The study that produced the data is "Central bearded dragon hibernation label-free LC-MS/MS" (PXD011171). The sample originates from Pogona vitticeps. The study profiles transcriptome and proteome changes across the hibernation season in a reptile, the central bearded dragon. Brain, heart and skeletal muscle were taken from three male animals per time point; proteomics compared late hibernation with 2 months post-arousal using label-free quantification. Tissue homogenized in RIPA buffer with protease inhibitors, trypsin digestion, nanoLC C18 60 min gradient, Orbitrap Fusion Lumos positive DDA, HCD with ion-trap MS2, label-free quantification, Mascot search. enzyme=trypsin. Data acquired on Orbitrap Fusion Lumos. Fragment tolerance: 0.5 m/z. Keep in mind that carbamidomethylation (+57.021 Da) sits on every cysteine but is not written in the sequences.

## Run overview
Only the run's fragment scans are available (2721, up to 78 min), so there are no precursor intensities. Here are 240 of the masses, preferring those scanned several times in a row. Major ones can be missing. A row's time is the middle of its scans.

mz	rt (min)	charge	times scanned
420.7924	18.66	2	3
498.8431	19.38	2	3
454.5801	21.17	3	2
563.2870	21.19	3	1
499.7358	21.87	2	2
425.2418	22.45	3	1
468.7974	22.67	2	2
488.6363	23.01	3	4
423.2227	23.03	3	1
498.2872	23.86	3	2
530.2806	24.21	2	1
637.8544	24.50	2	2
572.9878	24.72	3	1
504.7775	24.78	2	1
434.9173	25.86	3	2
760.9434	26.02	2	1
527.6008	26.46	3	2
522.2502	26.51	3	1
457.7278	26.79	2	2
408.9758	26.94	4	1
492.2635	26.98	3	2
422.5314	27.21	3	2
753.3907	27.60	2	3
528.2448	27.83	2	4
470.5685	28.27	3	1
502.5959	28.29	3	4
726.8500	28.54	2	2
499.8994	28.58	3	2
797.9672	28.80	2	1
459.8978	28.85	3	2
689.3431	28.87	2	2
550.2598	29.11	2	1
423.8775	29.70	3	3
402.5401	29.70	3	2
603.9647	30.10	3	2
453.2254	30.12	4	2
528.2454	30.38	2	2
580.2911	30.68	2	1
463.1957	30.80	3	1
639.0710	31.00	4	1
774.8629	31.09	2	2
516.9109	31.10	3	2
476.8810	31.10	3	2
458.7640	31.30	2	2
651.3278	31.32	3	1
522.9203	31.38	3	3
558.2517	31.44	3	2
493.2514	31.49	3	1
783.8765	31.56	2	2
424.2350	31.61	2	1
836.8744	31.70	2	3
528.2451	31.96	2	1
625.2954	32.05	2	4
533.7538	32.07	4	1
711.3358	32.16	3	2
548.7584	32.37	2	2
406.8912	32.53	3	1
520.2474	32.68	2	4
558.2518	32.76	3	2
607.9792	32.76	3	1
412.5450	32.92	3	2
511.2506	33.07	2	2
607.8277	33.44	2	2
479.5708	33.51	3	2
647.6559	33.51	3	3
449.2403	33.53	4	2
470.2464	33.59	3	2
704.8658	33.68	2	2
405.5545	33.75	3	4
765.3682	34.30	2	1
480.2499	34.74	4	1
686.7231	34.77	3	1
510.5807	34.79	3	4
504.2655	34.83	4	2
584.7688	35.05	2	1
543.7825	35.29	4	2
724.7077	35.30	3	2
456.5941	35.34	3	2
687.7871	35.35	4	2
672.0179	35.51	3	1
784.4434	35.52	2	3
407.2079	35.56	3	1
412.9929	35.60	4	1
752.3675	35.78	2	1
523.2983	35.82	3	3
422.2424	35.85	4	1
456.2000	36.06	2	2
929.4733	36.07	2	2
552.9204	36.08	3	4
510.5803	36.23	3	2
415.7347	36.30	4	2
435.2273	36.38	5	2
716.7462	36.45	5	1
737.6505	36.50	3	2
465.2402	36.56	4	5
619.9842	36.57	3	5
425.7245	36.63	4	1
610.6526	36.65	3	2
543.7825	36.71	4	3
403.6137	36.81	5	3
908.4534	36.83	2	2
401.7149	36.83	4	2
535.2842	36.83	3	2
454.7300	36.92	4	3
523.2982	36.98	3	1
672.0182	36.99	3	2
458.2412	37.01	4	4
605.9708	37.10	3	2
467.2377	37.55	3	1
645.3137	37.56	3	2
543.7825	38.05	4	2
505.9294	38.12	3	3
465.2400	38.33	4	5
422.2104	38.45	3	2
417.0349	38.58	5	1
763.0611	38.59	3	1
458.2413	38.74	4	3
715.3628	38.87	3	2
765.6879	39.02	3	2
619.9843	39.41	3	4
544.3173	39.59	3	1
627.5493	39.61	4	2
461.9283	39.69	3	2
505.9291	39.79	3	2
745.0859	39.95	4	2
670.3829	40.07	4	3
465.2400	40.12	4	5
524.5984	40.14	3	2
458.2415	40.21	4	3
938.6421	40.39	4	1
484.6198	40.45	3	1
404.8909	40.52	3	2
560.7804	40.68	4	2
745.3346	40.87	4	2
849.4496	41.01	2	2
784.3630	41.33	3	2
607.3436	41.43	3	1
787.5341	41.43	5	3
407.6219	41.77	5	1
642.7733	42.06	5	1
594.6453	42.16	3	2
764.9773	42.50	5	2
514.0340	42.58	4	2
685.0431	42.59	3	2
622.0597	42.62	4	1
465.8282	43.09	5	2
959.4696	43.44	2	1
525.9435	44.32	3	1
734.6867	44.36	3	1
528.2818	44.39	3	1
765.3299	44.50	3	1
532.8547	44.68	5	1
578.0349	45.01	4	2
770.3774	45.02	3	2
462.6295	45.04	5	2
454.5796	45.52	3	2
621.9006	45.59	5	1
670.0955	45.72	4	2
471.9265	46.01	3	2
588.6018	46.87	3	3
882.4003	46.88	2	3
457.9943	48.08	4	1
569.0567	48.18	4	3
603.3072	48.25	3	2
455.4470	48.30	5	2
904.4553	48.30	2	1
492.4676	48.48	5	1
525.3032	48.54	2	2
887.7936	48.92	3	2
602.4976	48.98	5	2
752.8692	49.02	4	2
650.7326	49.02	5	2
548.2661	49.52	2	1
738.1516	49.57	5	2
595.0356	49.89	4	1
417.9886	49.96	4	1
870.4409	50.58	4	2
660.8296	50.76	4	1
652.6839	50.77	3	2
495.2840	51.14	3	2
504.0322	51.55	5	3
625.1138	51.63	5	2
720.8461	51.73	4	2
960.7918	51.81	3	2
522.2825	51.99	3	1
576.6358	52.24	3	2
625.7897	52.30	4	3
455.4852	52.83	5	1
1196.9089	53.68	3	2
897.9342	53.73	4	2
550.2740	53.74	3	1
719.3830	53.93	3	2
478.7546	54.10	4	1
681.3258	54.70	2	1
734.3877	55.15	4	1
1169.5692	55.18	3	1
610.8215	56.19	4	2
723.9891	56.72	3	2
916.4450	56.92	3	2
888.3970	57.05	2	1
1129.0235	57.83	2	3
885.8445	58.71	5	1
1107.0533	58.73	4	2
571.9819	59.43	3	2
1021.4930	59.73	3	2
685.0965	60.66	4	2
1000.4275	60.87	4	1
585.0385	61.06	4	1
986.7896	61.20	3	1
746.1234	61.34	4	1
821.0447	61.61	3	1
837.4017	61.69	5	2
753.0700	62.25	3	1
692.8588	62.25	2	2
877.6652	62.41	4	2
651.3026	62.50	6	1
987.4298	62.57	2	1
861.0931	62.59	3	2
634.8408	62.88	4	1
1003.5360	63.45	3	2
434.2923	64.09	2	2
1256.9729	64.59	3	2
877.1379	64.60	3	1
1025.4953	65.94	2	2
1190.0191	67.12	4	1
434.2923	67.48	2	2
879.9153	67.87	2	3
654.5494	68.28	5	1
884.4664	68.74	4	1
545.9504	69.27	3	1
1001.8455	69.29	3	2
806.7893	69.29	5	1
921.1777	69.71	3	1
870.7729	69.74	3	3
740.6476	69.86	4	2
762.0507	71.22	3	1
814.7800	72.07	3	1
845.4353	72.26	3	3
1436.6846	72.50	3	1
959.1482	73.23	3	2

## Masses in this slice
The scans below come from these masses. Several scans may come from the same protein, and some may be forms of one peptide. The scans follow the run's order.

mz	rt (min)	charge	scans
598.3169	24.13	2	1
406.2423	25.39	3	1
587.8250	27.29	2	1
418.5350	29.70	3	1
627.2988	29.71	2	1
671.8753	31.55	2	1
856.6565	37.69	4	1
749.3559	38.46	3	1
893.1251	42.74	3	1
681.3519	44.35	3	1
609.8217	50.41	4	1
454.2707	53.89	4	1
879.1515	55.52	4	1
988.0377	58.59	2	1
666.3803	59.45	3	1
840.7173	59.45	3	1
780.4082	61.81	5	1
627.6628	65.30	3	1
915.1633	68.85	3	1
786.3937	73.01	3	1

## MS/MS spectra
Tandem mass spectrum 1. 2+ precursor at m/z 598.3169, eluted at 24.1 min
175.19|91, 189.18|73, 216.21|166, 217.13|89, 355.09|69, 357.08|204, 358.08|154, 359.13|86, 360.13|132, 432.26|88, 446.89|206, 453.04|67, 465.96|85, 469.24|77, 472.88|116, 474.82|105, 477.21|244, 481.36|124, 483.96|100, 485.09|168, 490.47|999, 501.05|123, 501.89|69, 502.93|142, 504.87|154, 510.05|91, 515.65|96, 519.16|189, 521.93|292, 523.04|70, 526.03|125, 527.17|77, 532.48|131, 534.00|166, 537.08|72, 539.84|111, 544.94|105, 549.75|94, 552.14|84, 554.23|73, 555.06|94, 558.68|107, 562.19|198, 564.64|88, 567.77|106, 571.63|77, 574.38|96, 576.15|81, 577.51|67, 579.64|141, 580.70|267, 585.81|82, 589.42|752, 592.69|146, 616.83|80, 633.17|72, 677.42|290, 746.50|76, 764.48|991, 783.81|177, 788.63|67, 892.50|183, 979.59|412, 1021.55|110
Peaks accounted for: 490.47 [y9++], 764.48 [y7], 589.42 [parent-H2O++], 979.59 [y9], 677.42 [y6], 477.21 [y4], 446.89 [y8++], 519.16 [b5], 892.50 [y8], 1021.55 [b10], 175.19 [y1], 432.26 [b4], 746.50 [y7-H2O], 189.18 [a2]
Best candidate: SESKSSISSKR
How sure: 99%
Protein: Junctophilin (JPH1, A0A6J0TAR7)

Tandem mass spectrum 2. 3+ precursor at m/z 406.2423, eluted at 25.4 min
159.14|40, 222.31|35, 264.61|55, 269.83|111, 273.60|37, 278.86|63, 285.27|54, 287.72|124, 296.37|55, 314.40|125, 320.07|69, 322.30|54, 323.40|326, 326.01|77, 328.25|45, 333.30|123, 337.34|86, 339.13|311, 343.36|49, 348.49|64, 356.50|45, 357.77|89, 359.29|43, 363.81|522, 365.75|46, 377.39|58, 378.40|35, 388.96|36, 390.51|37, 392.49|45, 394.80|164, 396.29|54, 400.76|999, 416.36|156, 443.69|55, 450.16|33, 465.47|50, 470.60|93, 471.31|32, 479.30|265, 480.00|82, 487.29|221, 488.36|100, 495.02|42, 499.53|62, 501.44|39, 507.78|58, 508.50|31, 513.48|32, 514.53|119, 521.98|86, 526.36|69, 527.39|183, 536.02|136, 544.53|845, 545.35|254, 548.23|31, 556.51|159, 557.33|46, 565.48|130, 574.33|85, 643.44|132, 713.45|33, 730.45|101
Peaks accounted for: none
Best candidate: no reliable match

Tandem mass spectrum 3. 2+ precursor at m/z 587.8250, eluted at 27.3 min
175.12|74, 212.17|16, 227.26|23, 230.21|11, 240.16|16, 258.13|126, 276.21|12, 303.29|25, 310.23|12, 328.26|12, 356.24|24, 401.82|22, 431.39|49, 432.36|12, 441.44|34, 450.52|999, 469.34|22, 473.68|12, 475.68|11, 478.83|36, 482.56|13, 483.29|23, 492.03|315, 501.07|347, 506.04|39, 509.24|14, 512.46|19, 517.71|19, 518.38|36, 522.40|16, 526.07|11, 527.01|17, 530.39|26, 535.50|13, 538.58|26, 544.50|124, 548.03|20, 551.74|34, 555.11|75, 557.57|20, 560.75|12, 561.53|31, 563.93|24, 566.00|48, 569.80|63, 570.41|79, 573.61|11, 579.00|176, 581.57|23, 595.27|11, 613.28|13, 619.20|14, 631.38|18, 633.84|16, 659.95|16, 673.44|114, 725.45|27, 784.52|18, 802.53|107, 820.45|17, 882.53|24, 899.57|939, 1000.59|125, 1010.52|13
Peaks accounted for: 450.52 [y7++], 899.57 [y7], 501.07 [y8++ or b9++], 492.03 [y8-H2O++ or b9-H2O++], 579.00 [parent-H2O++], 258.13 [b3-H2O], 1000.59 [y8 or b9], 544.50 [y4 or y9++], 673.44 [y5], 802.53 [y6], 431.39 [y3], 303.29 [y2], 882.53 [y7-NH3], 401.82 [y6++], 432.36 [y3 iso1]
Best candidate: SSTPEEIKKR
How sure: 99%
Protein: Cofilin-2 isoform X1 (CFL2, A0A6J0V8T1)

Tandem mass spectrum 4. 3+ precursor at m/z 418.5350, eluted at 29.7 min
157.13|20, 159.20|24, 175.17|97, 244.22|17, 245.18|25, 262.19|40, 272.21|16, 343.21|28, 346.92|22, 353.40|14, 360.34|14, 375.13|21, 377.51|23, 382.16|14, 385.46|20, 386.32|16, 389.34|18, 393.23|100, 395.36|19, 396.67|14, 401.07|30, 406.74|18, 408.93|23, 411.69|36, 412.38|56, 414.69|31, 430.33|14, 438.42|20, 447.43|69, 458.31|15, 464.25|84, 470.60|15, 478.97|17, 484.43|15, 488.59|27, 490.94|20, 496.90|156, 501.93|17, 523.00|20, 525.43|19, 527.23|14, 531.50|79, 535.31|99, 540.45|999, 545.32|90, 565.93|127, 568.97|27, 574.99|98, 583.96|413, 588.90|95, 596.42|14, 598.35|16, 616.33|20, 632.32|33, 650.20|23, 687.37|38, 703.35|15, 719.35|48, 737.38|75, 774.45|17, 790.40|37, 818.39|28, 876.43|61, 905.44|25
Peaks accounted for: 540.45 [y10++ or b11++], 583.96 [y11++], 496.90 [y9++ or b10++], 393.23 [y3], 535.31 [y5], 574.99 [y11-H2O++], 175.17 [y1], 464.25 [y4], 737.38 [y7], 447.43 [y8++], 876.43 [y8-NH3], 719.35 [b7], 790.40 [b8], 632.32 [y6-H2O], 343.21 [b4-H2O], 245.18 [y2-NH3], 650.20 [y6], 375.13 [y3-H2O]
Best candidate: SSSVRSDAAMSR
How sure: 99%
Protein: Junctophilin (JPH1, A0A6J0TAR7)

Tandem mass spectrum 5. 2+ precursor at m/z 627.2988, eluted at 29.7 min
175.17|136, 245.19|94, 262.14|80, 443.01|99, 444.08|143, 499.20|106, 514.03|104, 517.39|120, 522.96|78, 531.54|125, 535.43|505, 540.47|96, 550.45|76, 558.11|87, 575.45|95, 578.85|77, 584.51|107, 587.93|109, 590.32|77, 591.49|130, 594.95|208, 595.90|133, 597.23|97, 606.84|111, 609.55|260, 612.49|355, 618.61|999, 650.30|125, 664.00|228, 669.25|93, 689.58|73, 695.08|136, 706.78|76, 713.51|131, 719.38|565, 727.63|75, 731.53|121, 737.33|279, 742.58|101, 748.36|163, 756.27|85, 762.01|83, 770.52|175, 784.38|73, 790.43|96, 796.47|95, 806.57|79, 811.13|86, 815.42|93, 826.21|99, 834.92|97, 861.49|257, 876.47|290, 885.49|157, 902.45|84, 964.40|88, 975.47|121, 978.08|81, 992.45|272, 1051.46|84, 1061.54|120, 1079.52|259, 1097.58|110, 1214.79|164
Same neutral mass as scan 4, in a different charge state and at about the same time. Recurring here: that scan's b7, b8, y5, y6 and y7.
Peaks accounted for: 618.61 [parent-H2O++], 719.38 [b7], 535.43 [y5], 876.47 [y8-NH3], 737.33 [y7], 992.45 [b10 or y9], 1079.52 [y10 or b11], 861.49 [b9], 175.17 [y1 or b2], 650.30 [y6], 975.47 [b10-NH3 or y9-NH3], 1061.54 [b11-H2O or y10-H2O], 517.39 [b5], 540.47 [y10++ or b11++], 790.43 [b8], 245.19 [y2-NH3], 262.14 [y2 or b3]
Best candidate: SSSVRSDAAMSR
How sure: 99%
Protein: Junctophilin (JPH1, A0A6J0TAR7)

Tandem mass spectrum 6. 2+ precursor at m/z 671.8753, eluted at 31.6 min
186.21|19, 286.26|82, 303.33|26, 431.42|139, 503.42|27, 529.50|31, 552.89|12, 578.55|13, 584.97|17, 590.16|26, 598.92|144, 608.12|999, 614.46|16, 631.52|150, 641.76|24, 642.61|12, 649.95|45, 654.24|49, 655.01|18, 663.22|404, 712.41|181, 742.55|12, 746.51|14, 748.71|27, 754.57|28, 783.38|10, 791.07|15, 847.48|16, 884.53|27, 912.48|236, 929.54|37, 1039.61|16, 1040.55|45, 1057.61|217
Peaks accounted for: 663.22 [parent-H2O++], 912.48 [b8], 1057.61 [y9], 712.41 [b6], 631.52 [y5], 431.42 [y3], 286.26 [b2 or y2-NH3], 1040.55 [b9], 529.50 [y9++], 884.53 [a8], 303.33 [y2], 1039.61 [y9-H2O]
Best candidate: [Acetyl]-SRPLTDAEKRK
How sure: 99%
Protein: Alpha-1,4 glucan phosphorylase (PYGM, A0A6J0UG01)

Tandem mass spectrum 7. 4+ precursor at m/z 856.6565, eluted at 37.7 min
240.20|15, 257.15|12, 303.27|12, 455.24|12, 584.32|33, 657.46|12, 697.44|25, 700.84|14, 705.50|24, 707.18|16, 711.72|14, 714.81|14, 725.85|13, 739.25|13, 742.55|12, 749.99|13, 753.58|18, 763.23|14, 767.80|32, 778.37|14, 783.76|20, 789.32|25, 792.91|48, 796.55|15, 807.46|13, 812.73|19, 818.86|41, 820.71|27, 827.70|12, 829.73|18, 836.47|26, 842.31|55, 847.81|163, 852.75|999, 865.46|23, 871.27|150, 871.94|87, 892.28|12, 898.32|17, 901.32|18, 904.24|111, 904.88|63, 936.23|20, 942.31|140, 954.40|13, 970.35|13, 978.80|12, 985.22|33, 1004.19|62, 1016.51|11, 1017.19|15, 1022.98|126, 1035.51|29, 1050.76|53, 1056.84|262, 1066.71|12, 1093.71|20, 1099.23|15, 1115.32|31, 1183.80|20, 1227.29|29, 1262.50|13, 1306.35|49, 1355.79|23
Peaks accounted for: none
Best candidate: no confident match

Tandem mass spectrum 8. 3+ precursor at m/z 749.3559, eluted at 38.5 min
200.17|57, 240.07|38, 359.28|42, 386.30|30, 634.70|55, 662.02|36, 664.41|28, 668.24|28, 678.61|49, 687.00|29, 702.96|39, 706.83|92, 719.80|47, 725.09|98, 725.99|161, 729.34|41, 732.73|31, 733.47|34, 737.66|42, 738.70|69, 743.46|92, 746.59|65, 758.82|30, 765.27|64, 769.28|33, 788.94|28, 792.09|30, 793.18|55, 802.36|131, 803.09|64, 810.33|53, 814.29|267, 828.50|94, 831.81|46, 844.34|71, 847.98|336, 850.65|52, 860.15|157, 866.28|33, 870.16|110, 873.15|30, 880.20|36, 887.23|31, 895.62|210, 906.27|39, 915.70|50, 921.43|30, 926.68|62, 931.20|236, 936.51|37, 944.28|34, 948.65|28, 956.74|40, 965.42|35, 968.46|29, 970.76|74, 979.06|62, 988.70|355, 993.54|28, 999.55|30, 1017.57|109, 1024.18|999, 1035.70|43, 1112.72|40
Peaks accounted for: 1024.18 [y19++], 988.70 [y18++], 814.29 [a9], 931.20 [y17++], 895.62 [y16++], 725.99 [y20+++], 860.15 [y15++], 802.36 [y14++], 200.17 [b2], 359.28 [y3], 702.96 [y12++]
Best candidate: AKADAADQAAQSARQECDIAR
How sure: 99%
Protein: Junctophilin (JPH1, A0A6J0TAR7)

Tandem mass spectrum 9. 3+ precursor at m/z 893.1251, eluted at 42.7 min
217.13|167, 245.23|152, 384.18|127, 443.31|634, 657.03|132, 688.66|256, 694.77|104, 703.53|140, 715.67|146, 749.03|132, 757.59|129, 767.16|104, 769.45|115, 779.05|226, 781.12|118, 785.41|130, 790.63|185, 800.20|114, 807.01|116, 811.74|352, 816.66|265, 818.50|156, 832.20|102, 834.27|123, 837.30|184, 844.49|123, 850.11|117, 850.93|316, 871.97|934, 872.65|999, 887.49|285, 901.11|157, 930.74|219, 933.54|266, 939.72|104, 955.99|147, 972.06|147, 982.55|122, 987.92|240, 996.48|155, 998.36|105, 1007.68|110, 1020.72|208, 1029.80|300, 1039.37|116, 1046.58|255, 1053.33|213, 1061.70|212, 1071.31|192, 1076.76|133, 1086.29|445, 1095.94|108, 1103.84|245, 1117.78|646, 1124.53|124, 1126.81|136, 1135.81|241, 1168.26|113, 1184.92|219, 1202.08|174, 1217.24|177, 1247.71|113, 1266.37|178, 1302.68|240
Peaks accounted for: none
Best candidate: unassigned

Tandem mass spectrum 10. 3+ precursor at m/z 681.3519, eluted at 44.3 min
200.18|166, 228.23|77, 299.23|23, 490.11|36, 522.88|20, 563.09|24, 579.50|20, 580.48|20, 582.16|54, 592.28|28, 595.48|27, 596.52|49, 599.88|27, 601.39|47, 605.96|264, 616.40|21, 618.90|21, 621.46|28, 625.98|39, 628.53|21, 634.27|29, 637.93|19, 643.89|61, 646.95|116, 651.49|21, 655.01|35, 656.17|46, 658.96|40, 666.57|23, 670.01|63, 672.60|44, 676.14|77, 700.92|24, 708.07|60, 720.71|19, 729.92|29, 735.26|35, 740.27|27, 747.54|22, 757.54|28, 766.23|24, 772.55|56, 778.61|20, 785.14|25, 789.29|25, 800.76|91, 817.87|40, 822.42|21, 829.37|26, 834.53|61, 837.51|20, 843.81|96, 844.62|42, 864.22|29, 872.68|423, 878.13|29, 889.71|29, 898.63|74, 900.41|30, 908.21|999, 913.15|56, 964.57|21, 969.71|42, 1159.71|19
Peaks accounted for: 908.21 [y17++], 872.68 [y16++], 605.96 [y17+++], 200.18 [a2], 843.81 [y15++], 800.76 [y14++], 708.07 [y12++], 299.23 [b3], 964.57 [y18++], 628.53 [b7], 822.42 [y7]
Best candidate: NIAGSGKFSSDRTIAQYAR
How sure: 99%
Protein: Alpha-1,4 glucan phosphorylase (PYGM, A0A6J0UG01)

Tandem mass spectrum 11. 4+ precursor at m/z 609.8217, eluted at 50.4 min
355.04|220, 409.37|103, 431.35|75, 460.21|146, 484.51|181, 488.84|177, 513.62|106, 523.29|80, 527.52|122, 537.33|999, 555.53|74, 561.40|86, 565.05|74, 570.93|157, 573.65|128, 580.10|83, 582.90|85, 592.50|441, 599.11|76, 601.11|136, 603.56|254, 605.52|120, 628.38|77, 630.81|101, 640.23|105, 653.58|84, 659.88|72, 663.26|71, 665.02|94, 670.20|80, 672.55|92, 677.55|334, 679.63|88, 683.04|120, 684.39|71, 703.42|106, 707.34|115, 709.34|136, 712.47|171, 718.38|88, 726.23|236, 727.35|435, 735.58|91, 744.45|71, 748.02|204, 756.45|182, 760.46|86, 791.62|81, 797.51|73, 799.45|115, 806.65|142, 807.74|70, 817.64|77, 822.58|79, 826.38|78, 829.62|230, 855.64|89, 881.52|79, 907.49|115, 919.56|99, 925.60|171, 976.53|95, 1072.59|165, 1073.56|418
Peaks accounted for: 592.50 [y10-H2O++], 727.35 [b7], 1073.56 [y9], 756.45 [y12++ or y19+++], 488.84 [y8++], 925.60 [b9], 1072.59 [b10], 570.93 [y14+++], 709.34 [b7-H2O], 683.04 [y11++], 605.52 [parent-H2O++++], 707.34 [y5], 907.49 [b9-H2O], 640.23 [b6], 919.56 [y7], 976.53 [y8], 855.64 [y14++], 822.58 [y6], 431.35 [y3]
Best candidate: AVARELSPTFYQPGPDYIKQR
How sure: 99%
Protein: Junctophilin (JPH1, A0A6J0TAR7)

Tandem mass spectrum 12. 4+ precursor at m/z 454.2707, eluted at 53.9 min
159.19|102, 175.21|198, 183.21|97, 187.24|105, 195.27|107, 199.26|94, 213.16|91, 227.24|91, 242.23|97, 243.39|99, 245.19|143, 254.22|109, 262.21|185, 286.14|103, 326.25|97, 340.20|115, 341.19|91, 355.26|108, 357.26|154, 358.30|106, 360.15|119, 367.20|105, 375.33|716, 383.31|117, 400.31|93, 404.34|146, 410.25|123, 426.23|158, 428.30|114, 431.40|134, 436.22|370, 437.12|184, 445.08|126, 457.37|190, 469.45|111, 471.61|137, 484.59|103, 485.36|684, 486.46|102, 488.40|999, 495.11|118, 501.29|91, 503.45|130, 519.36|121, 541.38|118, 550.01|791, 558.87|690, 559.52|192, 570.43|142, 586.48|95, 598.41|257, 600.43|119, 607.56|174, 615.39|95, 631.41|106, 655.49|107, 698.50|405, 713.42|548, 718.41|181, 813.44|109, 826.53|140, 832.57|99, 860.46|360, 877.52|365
Peaks accounted for: none
Best candidate: unidentified

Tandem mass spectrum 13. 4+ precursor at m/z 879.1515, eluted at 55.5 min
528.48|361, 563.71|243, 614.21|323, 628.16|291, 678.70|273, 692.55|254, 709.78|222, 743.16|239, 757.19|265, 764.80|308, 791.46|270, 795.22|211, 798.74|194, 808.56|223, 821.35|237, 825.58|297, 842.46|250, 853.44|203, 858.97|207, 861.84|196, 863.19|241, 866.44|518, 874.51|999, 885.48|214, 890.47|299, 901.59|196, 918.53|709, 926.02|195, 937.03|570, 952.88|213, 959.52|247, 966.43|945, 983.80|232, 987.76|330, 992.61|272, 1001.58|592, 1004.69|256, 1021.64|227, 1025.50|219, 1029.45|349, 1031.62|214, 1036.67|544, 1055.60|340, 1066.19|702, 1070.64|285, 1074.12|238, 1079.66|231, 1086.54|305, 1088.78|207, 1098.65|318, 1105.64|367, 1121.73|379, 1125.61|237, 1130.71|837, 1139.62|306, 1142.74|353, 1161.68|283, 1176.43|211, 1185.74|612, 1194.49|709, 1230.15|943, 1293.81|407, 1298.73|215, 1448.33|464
Peaks accounted for: 1230.15 [y21++], 1130.71 [y19++], 918.53 [b8], 1194.49 [y20++], 1066.19 [y18++], 1001.58 [y17++], 937.03 [y16++ or y24+++], 528.48 [b9++], 1055.60 [b9], 890.47 [a8], 628.16 [b11++ or b16-H2O+++], 992.61 [y17-H2O++], 757.19 [b13++ or b19-H2O+++], 692.55 [b12++], 563.71 [b10++], 821.35 [b14++], 1079.66 [b18++], 1025.50 [y9-NH3], 1298.73 [y22++], 926.02 [b23+++]
Best candidate: VTSFRDLVHAQEEEEEEEEGQRFYAGGSER
How sure: 90%
Protein: NSFL1 cofactor p47 (NSFL1C, A0ABM5G510)

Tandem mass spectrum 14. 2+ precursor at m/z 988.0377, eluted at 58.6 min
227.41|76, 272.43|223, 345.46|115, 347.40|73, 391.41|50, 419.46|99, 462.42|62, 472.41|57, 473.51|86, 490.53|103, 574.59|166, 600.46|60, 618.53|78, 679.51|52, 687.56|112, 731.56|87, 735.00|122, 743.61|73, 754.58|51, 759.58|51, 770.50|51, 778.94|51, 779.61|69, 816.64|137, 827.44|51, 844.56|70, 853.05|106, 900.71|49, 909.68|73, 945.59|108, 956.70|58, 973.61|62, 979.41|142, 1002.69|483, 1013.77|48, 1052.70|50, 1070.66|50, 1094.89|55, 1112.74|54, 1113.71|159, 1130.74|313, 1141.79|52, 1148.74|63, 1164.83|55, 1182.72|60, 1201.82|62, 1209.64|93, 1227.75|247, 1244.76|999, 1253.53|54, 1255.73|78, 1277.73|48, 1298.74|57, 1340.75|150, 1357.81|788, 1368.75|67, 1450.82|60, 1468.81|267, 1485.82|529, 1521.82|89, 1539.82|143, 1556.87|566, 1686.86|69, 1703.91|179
Peaks accounted for: 1244.76 [y11], 1357.81 [y12], 1556.87 [y14], 1485.82 [y13], 1002.69 [y9], 1130.74 [y10], 1468.81 [y13-NH3], 1227.75 [y11-NH3], 272.43 [b3], 1703.91 [y15], 574.59 [y5], 1113.71 [y10-NH3], 1340.75 [y12-NH3], 1539.82 [y14-NH3], 979.41 [parent-H2O++], 816.64 [y7], 345.46 [y3], 687.56 [y6], 945.59 [y8], 490.53 [b5], 419.46 [b4], 731.56 [b7], 473.51 [y4], 618.53 [b6], 743.61 [y13++], 1686.86 [y15-NH3], 462.42 [a5], 973.61 [b9], 600.46 [b6-H2O], 956.70 [b9-NH3], 472.41 [b5-H2O], 1112.74 [y10-H2O], 1141.79 [b11-H2O], 679.51 [y12++], 827.44 [b8-H2O], 778.94 [y14++], 391.41 [a4], 1013.77 [b10-NH3]
Best candidate: SALFAQLNQGEEITKGLR
How sure: 99%
Protein: Adenylyl cyclase-associated protein (CAP2, A0A6J0V8N1)

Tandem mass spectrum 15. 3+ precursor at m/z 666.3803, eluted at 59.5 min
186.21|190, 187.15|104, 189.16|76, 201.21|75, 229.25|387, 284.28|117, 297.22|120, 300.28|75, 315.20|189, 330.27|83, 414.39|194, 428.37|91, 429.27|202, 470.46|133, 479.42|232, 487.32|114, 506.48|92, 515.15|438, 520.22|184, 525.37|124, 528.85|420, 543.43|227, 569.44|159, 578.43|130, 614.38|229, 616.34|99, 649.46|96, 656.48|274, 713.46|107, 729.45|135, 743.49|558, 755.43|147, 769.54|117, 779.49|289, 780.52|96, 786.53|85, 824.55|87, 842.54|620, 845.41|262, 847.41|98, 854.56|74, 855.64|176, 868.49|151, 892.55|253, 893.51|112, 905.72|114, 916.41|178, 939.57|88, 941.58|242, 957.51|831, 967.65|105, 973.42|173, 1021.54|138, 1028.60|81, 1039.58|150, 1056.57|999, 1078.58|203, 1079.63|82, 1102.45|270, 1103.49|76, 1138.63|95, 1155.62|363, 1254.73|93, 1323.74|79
Peaks accounted for: 1056.57 [b11], 957.51 [b10], 842.54 [y8], 743.49 [y7], 528.85 [b11++], 229.25 [y2], 1155.62 [b12], 656.48 [y6], 941.58 [y9], 479.42 [b10++], 543.43 [y5], 414.39 [y4], 755.43 [y15++], 729.45 [b7], 470.46 [b10-H2O++], 525.37 [y5-H2O], 284.28 [b3-H2O], 769.54 [b8-NH3], 616.34 [b6], 1254.73 [b13], 939.57 [b10-H2O], 824.55 [y8-H2O], 786.53 [b8], 1323.74 [b14-H2O], 189.16 [b2]
Best candidate: STLGEKLGGNVVVSLEGKPL
How sure: 99%
Protein: Cofilin-2 isoform X1 (CFL2, A0A6J0V8T1)

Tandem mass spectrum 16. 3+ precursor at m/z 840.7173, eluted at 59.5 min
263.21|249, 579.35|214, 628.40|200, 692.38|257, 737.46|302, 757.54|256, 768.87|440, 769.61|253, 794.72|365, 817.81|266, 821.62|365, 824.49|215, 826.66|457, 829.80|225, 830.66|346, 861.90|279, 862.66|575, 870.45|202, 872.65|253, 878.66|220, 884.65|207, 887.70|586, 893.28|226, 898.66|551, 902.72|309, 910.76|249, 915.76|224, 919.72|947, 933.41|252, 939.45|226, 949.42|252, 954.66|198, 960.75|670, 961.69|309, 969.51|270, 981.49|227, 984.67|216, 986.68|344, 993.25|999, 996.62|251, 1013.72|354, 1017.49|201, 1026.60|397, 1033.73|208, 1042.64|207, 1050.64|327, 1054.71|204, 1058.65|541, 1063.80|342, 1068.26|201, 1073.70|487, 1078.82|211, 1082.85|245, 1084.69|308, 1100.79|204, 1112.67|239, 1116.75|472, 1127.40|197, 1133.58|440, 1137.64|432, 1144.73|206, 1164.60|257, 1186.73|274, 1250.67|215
Peaks accounted for: 993.25 [y19++], 919.72 [y18++], 1058.65 [y20++], 826.66 [y16++], 768.87 [y15++], 1137.64 [y10], 821.62 [y7], 1050.64 [y9], 861.90 [y17++], 1164.60 [b23-H2O++], 692.38 [y6 or b14++], 949.42 [y8], 1250.67 [y11], 579.35 [y5]
Best candidate: AAFDMFDADGGGDISTKELGTVM[Oxidation]R
How sure: 99%
Protein: Calglandulin (TNNC2, A0A6J0URS6)

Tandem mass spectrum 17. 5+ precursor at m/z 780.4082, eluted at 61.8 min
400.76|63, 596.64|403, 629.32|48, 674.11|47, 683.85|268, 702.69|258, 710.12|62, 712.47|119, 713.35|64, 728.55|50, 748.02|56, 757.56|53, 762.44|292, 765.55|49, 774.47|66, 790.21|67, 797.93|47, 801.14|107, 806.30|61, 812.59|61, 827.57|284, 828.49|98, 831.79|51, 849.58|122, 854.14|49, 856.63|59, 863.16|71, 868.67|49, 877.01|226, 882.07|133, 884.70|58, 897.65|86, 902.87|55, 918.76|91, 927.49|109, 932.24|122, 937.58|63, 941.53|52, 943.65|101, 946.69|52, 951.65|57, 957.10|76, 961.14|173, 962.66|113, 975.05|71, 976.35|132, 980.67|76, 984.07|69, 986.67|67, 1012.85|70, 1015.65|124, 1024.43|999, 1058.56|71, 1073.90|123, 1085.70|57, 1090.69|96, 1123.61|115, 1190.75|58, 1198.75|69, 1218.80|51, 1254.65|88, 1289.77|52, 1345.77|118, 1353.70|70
Peaks accounted for: none
Best candidate: no peptide assigned

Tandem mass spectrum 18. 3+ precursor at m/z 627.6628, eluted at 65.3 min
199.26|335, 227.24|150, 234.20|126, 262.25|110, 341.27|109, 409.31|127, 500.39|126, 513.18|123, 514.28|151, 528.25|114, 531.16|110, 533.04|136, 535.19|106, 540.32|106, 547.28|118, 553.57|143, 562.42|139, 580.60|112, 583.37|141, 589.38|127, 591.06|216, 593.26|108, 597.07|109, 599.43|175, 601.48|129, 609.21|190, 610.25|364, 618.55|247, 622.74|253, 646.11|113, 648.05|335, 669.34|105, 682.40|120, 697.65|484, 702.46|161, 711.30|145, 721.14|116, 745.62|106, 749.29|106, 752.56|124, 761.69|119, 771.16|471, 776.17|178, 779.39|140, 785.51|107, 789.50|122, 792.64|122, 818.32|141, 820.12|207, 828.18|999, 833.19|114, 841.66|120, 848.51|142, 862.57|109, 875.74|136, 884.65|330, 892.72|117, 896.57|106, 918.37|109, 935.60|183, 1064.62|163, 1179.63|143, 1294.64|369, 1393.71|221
Peaks accounted for: 828.18 [y14++], 697.65 [y12++], 771.16 [y13++], 1294.64 [y11], 199.26 [a2], 648.05 [y11++], 884.65 [y15++], 1393.71 [y12], 591.06 [b10++], 935.60 [y8], 1064.62 [y9], 702.46 [b6], 227.24 [b2], 1179.63 [y10], 848.51 [y7], 533.04 [y9++], 341.27 [b3]
Best candidate: LLNFVDDESFIRDVAK
How sure: 99%
Protein: Alpha-1,4 glucan phosphorylase (PYGM, A0A6J0UG01)

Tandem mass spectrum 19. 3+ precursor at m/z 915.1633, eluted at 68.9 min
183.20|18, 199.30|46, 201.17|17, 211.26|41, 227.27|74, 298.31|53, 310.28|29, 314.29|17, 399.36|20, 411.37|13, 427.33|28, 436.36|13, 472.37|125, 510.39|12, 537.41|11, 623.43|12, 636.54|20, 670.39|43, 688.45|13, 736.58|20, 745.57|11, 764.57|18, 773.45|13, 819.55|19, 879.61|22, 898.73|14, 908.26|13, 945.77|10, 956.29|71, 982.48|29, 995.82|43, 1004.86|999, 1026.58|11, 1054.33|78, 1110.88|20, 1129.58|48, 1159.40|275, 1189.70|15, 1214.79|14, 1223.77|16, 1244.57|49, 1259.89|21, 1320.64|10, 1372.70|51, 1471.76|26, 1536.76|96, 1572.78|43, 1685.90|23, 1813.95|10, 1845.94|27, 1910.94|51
Peaks accounted for: 1004.86 [y17++], 1159.40 [y20++], 472.37 [y4], 1054.33 [y18++], 227.27 [b2], 956.29 [y16++], 298.31 [b3], 1372.70 [y11], 1910.94 [y16], 1244.57 [y10], 1129.58 [y9], 199.30 [a2], 670.39 [y6-H2O], 1572.78 [y13], 982.48 [y8], 427.33 [b4], 1471.76 [y12], 1685.90 [y14], 688.45 [y6], 1813.95 [y15]
Best candidate: LLAEPLVPPQLTVKDFYMTDPISR
How sure: 99%
Protein: NADH-ubiquinone oxidoreductase 75 kDa subunit, mitochondrial (NDUFS1, A0ABM5EMY0)

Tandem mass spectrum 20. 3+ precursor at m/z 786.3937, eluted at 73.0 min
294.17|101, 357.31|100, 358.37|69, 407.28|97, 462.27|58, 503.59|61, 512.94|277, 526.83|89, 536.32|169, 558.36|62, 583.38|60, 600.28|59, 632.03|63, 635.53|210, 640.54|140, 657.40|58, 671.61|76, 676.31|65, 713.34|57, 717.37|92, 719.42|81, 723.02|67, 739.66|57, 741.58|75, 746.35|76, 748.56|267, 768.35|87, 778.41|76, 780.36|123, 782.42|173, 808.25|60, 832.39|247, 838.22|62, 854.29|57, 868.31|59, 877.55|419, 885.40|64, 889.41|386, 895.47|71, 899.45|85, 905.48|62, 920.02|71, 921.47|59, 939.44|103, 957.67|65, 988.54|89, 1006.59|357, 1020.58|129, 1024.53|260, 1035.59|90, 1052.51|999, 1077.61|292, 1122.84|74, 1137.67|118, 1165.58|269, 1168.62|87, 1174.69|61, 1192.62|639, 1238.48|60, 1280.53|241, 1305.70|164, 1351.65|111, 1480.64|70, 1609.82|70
Peaks accounted for: 1052.51 [b9], 1192.62 [y10], 877.55 [y7], 889.41 [b8], 1006.59 [y8], 1077.61 [y9], 1165.58 [b10], 748.56 [y6], 1024.53 [a9], 832.39 [b7], 1280.53 [b11], 635.53 [y5], 536.32 [y4], 1305.70 [y11], 780.36 [parent-H2O+++], 1351.65 [b12], 294.17 [y2], 407.28 [y3], 717.37 [b6], 988.54 [y8-H2O], 526.83 [b9++], 1122.84 [y19++], 1609.82 [b14], 1480.64 [b13], 676.31 [b12++], 1174.69 [y10-H2O], 583.38 [b10++]
Best candidate: IFDRNADGYLDAEELVEIFK
How sure: 99%
Protein: Calglandulin (TNNC2, A0A6J0URS6)

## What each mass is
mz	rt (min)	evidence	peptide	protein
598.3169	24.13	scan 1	SESKSSISSKR	JPH1
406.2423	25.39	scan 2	unknown	-
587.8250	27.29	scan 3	SSTPEEIKKR	CFL2
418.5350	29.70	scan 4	SSSVRSDAAMSR	JPH1
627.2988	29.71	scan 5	SSSVRSDAAMSR	JPH1
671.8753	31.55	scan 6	[Acetyl]-SRPLTDAEKRK	PYGM
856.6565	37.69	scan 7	unknown	-
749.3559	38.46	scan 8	AKADAADQAAQSARQECDIAR	JPH1
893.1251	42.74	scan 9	unknown	-
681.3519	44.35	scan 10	NIAGSGKFSSDRTIAQYAR	PYGM
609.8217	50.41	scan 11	AVARELSPTFYQPGPDYIKQR	JPH1
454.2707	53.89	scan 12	unknown	-
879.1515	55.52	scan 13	VTSFRDLVHAQEEEEEEEEGQRFYAGGSER	NSFL1C
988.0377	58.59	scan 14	SALFAQLNQGEEITKGLR	CAP2
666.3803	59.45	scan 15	STLGEKLGGNVVVSLEGKPL	CFL2
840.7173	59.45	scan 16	AAFDMFDADGGGDISTKELGTVM[Oxidation]R	TNNC2
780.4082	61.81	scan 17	unknown	-
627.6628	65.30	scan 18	LLNFVDDESFIRDVAK	PYGM
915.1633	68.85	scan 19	LLAEPLVPPQLTVKDFYMTDPISR	NDUFS1
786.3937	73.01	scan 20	IFDRNADGYLDAEELVEIFK	TNNC2

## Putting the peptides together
- Scans 1, 4, 5, 8 and 11: 4 peptides of Junctophilin (JPH1, A0A6J0TAR7). These scans cover residues 225-247 and 386-427 of its 657 residues.
- Scans 3 and 15: 2 peptides of Cofilin-2 isoform X1 (CFL2, A0A6J0V8T1). These scans cover residues 23-32 and 147-166 of its 166 residues.
- Scans 6, 10 and 18: 3 peptides of Alpha-1,4 glucan phosphorylase (PYGM, A0A6J0UG01). These scans cover residues 2-12, 522-537 and 805-823 of its 843 residues.
- Scans 16 and 20: 2 peptides of Calglandulin (TNNC2, A0A6J0URS6). These scans cover residues 99-122 and 179-198 of its 237 residues.